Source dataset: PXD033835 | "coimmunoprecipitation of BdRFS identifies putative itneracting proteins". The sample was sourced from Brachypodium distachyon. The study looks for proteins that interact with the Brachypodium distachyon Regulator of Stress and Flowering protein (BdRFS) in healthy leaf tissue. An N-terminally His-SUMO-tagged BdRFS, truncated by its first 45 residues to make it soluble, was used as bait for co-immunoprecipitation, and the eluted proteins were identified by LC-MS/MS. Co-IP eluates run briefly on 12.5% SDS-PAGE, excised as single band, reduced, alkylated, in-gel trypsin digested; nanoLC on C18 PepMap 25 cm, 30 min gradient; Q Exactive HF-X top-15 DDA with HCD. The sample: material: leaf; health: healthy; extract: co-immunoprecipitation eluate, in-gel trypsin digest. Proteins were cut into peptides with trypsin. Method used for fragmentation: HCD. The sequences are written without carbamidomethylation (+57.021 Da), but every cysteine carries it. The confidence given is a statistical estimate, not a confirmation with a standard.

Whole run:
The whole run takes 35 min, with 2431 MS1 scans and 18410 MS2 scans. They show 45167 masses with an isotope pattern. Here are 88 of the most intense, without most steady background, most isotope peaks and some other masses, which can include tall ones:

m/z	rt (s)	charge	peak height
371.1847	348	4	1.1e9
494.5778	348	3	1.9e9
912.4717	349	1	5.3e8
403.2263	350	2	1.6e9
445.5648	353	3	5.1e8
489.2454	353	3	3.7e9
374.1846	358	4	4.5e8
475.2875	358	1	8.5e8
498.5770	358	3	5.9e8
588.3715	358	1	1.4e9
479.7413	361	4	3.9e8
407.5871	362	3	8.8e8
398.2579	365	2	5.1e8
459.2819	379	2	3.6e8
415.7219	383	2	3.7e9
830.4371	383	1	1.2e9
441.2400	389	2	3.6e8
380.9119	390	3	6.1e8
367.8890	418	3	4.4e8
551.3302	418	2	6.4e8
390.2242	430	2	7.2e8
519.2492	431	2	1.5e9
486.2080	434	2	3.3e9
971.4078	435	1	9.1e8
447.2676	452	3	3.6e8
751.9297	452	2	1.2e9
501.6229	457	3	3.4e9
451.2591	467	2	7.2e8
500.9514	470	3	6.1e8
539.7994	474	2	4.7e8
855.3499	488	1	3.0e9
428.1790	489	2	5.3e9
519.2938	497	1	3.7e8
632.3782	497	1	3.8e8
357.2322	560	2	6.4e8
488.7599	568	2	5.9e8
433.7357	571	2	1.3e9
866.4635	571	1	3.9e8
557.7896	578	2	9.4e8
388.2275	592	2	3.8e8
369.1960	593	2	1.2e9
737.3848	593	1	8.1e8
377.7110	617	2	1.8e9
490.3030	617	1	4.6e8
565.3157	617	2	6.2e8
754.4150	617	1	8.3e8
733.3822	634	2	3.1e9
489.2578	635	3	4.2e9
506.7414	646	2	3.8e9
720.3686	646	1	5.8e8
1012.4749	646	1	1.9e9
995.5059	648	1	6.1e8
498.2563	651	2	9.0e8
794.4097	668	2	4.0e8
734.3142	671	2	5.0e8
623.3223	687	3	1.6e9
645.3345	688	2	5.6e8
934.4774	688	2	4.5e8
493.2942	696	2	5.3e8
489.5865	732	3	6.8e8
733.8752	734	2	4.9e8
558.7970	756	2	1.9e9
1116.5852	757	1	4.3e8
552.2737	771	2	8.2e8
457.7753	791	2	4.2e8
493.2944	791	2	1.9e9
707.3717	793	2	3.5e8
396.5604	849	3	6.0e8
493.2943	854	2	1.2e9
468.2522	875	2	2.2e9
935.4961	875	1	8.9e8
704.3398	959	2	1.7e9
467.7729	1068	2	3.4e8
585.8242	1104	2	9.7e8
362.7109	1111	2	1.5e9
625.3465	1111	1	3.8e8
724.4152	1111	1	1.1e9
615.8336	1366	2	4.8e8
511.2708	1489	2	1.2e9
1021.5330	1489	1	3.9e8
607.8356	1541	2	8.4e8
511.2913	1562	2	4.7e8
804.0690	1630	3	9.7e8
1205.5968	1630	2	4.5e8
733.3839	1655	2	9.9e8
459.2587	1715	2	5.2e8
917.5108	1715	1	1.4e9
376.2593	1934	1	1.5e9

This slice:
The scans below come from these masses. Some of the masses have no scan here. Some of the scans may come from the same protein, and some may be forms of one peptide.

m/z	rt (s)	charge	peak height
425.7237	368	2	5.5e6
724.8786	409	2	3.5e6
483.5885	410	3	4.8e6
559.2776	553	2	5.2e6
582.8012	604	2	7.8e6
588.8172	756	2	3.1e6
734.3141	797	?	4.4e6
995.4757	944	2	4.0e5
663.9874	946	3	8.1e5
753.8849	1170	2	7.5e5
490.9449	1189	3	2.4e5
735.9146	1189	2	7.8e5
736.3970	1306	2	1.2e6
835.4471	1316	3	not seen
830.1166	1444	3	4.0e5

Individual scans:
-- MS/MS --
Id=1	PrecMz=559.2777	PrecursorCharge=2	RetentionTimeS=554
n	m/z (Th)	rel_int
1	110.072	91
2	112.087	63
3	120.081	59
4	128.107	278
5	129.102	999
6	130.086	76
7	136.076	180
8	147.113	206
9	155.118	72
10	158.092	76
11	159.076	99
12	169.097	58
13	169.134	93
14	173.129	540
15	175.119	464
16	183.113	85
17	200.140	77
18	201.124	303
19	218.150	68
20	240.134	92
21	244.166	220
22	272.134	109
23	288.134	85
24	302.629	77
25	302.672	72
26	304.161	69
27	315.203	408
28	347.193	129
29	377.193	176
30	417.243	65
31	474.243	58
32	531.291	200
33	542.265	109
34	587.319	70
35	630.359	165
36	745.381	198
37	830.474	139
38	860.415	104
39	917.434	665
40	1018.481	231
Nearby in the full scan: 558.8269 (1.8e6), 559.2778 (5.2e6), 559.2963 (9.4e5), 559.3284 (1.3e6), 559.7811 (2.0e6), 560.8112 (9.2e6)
Interpretation: VTGDDVNLER
Confidence in the match: very strong, 99%
From: Riboflavin synthase (LOC100840951, I1IHS9)
Fragment ions:
y8 917.434
a2 173.129
y1 175.119
b2 201.124
y9 1018.481
y4 531.291
y6 745.381
y5 630.359
y7 860.415
internal TG 159.076
b3-H2O 240.134
b2-H2O 183.113
y1-NH3 158.092
y2 304.161
y3 417.243
R-NH3 immonium 112.087

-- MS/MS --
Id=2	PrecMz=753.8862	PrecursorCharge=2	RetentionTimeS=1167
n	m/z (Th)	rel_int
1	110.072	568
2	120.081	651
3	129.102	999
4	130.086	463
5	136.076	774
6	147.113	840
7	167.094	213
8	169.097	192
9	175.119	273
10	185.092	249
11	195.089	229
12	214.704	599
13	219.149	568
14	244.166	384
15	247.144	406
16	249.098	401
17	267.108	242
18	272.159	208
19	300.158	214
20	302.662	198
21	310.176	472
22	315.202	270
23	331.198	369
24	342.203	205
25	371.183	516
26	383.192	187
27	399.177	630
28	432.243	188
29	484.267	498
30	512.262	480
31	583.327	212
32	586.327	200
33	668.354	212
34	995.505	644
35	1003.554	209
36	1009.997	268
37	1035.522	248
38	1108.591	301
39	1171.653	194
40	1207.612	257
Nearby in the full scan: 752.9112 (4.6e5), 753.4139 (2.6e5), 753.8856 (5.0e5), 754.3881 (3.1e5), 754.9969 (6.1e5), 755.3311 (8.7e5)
Interpretation: GFGHIGVTVDDVYK
Confidence in the match: strong, 90%
From: Lactoylglutathione lyase (LOC100825073, I1IWE9)
Fragment ions:
y1-H2O 129.102
y1 147.113
Y immonium 136.076
F immonium 120.081
y9 995.505
b4 399.177
H immonium 110.072
a4 371.183
a5 484.267
b5 512.262
y2 310.176
y1-NH3 130.086
y10 1108.591
b7 668.354

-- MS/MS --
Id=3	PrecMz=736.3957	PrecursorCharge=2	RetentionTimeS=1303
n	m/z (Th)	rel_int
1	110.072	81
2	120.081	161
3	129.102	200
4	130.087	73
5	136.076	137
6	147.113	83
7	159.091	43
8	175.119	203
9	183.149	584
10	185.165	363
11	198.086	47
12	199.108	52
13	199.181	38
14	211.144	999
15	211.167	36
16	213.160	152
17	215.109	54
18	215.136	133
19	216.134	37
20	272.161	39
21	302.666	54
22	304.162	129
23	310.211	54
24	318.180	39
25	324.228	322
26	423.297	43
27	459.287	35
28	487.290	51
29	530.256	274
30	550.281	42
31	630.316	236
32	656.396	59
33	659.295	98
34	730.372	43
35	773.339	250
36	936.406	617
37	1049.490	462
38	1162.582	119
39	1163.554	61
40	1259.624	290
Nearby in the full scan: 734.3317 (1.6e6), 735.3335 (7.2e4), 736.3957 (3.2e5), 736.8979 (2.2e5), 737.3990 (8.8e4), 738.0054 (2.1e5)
Interpretation: VIPLIYNEPEER
Confidence in the match: very strong, 99%
From: folate gamma-glutamyl hydrolase (LOC100828890, A0A2K2D9F9)
Fragment ions:
internal IP 211.144
y7 936.406
internal IP-CO 183.149
y8 1049.490
a2 185.165
internal IPL 324.228
y10 1259.624
y4 530.256
y6 773.339
y10^2 630.316
y1 175.119
b2 213.160
Y immonium 136.076
y2 304.162
y9 1162.582
y5 659.295
b3 310.211
internal PLIY 487.290
internal PLIYNE 730.372
b4 423.297

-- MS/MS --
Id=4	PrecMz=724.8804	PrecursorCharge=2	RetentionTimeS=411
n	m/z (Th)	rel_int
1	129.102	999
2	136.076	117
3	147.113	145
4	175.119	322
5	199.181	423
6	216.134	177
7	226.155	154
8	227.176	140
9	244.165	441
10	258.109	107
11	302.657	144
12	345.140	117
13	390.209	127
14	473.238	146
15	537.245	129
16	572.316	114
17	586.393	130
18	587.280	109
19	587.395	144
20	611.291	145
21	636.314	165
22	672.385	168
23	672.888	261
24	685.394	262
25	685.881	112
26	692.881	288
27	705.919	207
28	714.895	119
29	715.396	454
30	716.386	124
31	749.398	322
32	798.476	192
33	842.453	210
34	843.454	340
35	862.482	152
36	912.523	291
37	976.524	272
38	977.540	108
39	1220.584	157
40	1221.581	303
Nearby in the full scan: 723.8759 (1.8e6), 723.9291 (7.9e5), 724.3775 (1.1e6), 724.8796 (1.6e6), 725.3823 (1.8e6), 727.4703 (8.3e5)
Interpretation: AADSKNILVM[Oxidation]GGTR
Confidence in the match: very strong, 99%
From: NAD-dependent epimerase/dehydratase domain-containing protein (LOC100821428, I1IIN2)
Fragment ions:
y1 175.119
y7 749.398
b9 912.523
precursor-CH4SO^2 692.881
y9 976.524
y6 636.314
y8 862.482
b5 473.238
y5 537.245
y4 390.209
b4 345.140
y6-CH4SO 572.316
b6 587.280
b3 258.109

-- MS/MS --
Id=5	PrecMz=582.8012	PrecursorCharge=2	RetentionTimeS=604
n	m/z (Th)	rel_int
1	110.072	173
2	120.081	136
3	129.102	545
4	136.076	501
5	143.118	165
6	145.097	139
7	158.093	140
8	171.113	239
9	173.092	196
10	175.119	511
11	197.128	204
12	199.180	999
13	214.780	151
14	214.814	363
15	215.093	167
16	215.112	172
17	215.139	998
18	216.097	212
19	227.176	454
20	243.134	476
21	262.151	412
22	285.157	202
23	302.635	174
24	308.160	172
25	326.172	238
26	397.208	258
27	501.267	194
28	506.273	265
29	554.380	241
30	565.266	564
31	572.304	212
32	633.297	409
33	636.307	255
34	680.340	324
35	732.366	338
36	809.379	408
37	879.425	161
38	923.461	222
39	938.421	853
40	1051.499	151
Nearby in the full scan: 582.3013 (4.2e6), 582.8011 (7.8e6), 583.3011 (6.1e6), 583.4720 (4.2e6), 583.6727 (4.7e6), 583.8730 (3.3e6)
Interpretation: ILEESSPAYR
Confidence in the match: very strong, 99%
From: phosphoribosylformylglycinamidine cyclo-ligase (LOC100826949, I1GLA9)
Fragment ions:
a2 199.180
y8 938.421
y1 175.119
Y immonium 136.076
b2 227.176
y7 809.379
y6 680.340
y4 506.273
y9 1051.499
y1-NH3 158.093

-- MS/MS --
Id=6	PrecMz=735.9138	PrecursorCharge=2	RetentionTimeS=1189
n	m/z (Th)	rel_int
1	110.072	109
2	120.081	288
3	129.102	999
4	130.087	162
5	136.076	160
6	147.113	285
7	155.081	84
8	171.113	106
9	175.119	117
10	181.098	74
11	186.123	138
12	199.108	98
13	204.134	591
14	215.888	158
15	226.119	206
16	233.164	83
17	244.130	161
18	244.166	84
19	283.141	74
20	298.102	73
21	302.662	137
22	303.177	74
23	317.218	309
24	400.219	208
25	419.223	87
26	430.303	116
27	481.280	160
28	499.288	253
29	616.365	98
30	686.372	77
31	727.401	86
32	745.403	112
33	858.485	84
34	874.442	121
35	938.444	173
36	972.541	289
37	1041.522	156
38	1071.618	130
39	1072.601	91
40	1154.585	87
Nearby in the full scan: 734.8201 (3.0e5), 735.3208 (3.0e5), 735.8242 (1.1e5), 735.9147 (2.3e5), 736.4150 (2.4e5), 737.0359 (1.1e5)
Interpretation: VGDKVNLEADILGK
Confidence in the match: very strong, 99%
From: Riboflavin synthase (LOC100840951, I1IHS9)
Fragment ions:
a2 129.102
y2 204.134
y3 317.218
y9 972.541
y1 147.113
b5 499.288
b4 400.219
y1-NH3 130.087
a3 244.130
b5-H2O 481.280
b10 1041.522
y2-H2O 186.123
y10 1071.618
y4 430.303
y7 745.403
internal LG 171.113
y6 616.365
b8-H2O^2 419.223
precursor-NH3^2 727.401
y8 858.485
y13^2 686.372

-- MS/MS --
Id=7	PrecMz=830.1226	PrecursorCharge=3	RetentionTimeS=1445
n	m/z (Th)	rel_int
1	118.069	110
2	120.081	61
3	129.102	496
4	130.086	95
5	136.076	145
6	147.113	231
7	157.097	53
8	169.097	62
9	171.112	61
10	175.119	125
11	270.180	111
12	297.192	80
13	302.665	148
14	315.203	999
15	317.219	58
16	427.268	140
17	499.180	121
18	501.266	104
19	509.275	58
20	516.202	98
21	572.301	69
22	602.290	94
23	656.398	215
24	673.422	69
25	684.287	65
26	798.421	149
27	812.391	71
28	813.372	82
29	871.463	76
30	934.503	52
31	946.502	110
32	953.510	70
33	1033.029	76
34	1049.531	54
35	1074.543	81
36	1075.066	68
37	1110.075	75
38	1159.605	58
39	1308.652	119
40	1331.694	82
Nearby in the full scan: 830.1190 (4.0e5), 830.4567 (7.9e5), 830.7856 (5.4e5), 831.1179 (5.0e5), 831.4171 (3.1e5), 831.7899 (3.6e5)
Interpretation: VGIANQTTMLKGETEEIGKLVEK
Confidence in the match: strong, 90%
From: 4-hydroxy-3-methylbut-2-enyl diphosphate reductase (LOC100825558, I1GNN3)
Fragment ions:
a2 129.102
y1 147.113
y6-NH3 656.398
b3 270.180
y1-NH3 130.086
y12 1331.694
y20^2 1110.075
y17^2 953.510
y6 673.422
b2 157.097

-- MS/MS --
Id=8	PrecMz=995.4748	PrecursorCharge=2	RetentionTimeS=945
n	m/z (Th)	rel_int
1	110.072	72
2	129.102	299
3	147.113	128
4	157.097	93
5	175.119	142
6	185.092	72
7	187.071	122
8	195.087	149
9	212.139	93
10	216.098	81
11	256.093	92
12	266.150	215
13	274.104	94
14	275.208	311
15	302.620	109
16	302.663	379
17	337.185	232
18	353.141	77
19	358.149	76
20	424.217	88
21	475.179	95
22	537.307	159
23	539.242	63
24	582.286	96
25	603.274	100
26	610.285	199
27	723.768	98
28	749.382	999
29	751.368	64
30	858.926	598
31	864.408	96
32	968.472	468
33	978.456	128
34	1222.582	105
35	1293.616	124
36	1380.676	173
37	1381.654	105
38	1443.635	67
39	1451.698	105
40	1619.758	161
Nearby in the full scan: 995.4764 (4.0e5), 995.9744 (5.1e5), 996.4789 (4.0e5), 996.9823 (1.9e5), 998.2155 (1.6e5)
Interpretation: DASPPAASASASLDPDFDKK
Confidence in the match: very strong, 99%
From: 4-hydroxy-3-methylbut-2-enyl diphosphate reductase (LOC100825558, I1GNN3)
Fragment ions:
y6 749.382
y17^2 858.926
y2 275.208
y1-H2O 129.102
internal PPAA 337.185
internal PPA 266.150
b7 610.285
y13 1380.676
y4 537.307
y1 147.113
y12 1293.616
b2 187.071
y11 1222.582
y14 1451.698
internal PDFDK 603.274
y7 864.408
a7 582.286
internal DPDF 475.179
b3 274.104
internal SP-CO 157.097
b3-H2O 256.093
internal PPAAS 424.217
b4-H2O 353.141
internal SP 185.092
b6 539.242

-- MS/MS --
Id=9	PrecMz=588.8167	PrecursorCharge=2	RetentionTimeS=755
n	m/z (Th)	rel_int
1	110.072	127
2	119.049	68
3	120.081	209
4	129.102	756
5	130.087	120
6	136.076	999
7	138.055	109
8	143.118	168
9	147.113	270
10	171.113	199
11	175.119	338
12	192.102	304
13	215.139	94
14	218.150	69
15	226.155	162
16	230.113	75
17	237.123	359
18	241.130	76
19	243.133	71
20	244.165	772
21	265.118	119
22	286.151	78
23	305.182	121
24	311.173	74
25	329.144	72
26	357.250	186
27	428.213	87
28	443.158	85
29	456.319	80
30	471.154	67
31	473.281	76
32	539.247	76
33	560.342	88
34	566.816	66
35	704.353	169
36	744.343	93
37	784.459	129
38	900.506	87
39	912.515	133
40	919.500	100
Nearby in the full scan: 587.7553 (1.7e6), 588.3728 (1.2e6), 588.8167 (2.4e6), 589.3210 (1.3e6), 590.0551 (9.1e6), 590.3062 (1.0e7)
Interpretation: YTQDNVVLPK
Confidence in the match: very strong, 99%
From: Riboflavin synthase (LOC100840951, I1IHS9)
Fragment ions:
Y immonium 136.076
y2 244.165
y1-H2O 129.102
a2 237.123
y1 147.113
y3 357.250
y2-H2O 226.155
y8 912.515
y7 784.459
y1-NH3 130.087
b2 265.118
internal DNVV 428.213
y4 456.319
internal TQ 230.113
internal DNV 329.144

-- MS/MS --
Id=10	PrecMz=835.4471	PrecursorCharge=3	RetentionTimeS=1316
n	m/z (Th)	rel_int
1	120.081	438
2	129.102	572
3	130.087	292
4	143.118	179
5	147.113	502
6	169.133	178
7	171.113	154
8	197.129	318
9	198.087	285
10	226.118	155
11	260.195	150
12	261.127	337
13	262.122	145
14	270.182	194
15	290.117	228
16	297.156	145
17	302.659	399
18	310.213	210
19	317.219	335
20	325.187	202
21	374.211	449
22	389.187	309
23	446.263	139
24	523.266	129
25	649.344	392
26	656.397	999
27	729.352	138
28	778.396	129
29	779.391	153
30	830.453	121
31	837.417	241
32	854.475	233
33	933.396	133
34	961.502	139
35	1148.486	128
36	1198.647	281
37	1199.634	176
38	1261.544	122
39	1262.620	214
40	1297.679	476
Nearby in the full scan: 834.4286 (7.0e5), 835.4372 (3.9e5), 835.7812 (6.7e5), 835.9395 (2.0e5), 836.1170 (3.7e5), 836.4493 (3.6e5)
Against scan 7, the neutral mass is about 15.97 Da heavier. Recurring here: scan 7's b3 and y1. Moved by the same mass, divided by the ion's charge: scan 7's y17^2 to 961.502.
Interpretation: VGIANQTTM[Oxidation]LKGETEEIGKLVEK
Confidence in the match: weak, 60%
From: 4-hydroxy-3-methylbut-2-enyl diphosphate reductase (LOC100825558, I1GNN3), if the peptide is right
Fragment ions:
y6-NH3 656.397
a2 129.102
y1 147.113
y1-NH3 130.087
b3 270.182
y17^2 961.502

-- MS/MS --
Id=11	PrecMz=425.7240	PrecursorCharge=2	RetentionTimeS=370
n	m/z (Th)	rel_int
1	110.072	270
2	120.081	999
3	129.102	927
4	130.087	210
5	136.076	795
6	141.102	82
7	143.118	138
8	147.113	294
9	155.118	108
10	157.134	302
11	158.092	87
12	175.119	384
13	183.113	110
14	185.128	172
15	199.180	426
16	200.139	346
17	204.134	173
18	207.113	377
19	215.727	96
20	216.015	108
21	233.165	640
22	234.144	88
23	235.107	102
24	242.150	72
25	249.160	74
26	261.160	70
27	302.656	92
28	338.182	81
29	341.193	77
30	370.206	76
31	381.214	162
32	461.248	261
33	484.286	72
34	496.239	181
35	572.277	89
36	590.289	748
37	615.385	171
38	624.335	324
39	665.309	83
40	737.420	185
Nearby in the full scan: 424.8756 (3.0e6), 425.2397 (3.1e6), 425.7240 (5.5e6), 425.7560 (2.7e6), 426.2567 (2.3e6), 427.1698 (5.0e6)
Interpretation: FIESAGAR
Confidence in the match: weak, 60%
From: folate gamma-glutamyl hydrolase (LOC100828890, A0A2K2D9F9), if the peptide is right
Fragment ions:
F immonium 120.081
y6 590.289
a2 233.165
y1 175.119
y5 461.248
y6-H2O 572.277
y1-NH3 158.092
b2 261.160

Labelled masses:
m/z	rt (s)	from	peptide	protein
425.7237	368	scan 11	FIESAGAR (uncertain)	folate gamma-glutamyl hydrolase (A0A2K2D9F9), if the peptide is right
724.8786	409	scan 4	AADSKNILVM[Oxidation]GGTR	NAD-dependent epimerase/dehydratase domain-containing protein (I1IIN2)
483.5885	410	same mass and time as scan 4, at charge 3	AADSKNILVM[Oxidation]GGTR	NAD-dependent epimerase/dehydratase domain-containing protein (I1IIN2)
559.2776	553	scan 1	VTGDDVNLER	Riboflavin synthase (I1IHS9)
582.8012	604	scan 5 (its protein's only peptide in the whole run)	ILEESSPAYR	phosphoribosylformylglycinamidine cyclo-ligase (I1GLA9) (rests on one peptide)
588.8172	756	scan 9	YTQDNVVLPK	Riboflavin synthase (I1IHS9)
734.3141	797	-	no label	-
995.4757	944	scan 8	DASPPAASASASLDPDFDKK	4-hydroxy-3-methylbut-2-enyl diphosphate reductase (I1GNN3)
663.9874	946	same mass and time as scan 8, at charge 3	DASPPAASASASLDPDFDKK	4-hydroxy-3-methylbut-2-enyl diphosphate reductase (I1GNN3)
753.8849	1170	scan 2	GFGHIGVTVDDVYK	Lactoylglutathione lyase (I1IWE9)
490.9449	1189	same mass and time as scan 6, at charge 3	VGDKVNLEADILGK	Riboflavin synthase (I1IHS9)
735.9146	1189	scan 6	VGDKVNLEADILGK	Riboflavin synthase (I1IHS9)
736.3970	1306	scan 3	VIPLIYNEPEER	folate gamma-glutamyl hydrolase (A0A2K2D9F9)
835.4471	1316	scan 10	VGIANQTTM[Oxidation]LKGETEEIGKLVEK (uncertain)	4-hydroxy-3-methylbut-2-enyl diphosphate reductase (I1GNN3), if the peptide is right
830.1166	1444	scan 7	VGIANQTTMLKGETEEIGKLVEK	4-hydroxy-3-methylbut-2-enyl diphosphate reductase (I1GNN3)

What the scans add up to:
- Scans 1, 6 and 9: 3 peptides of Riboflavin synthase (LOC100840951, I1IHS9). These scans cover residues 160-169, 248-257 and 260-273 of its 291 residues.
- Scans 7 and 8: 2 peptides of 4-hydroxy-3-methylbut-2-enyl diphosphate reductase (LOC100825558, I1GNN3). These scans cover residues 40-59 and 305-327 of its 465 residues. Scan 10 may belong here too.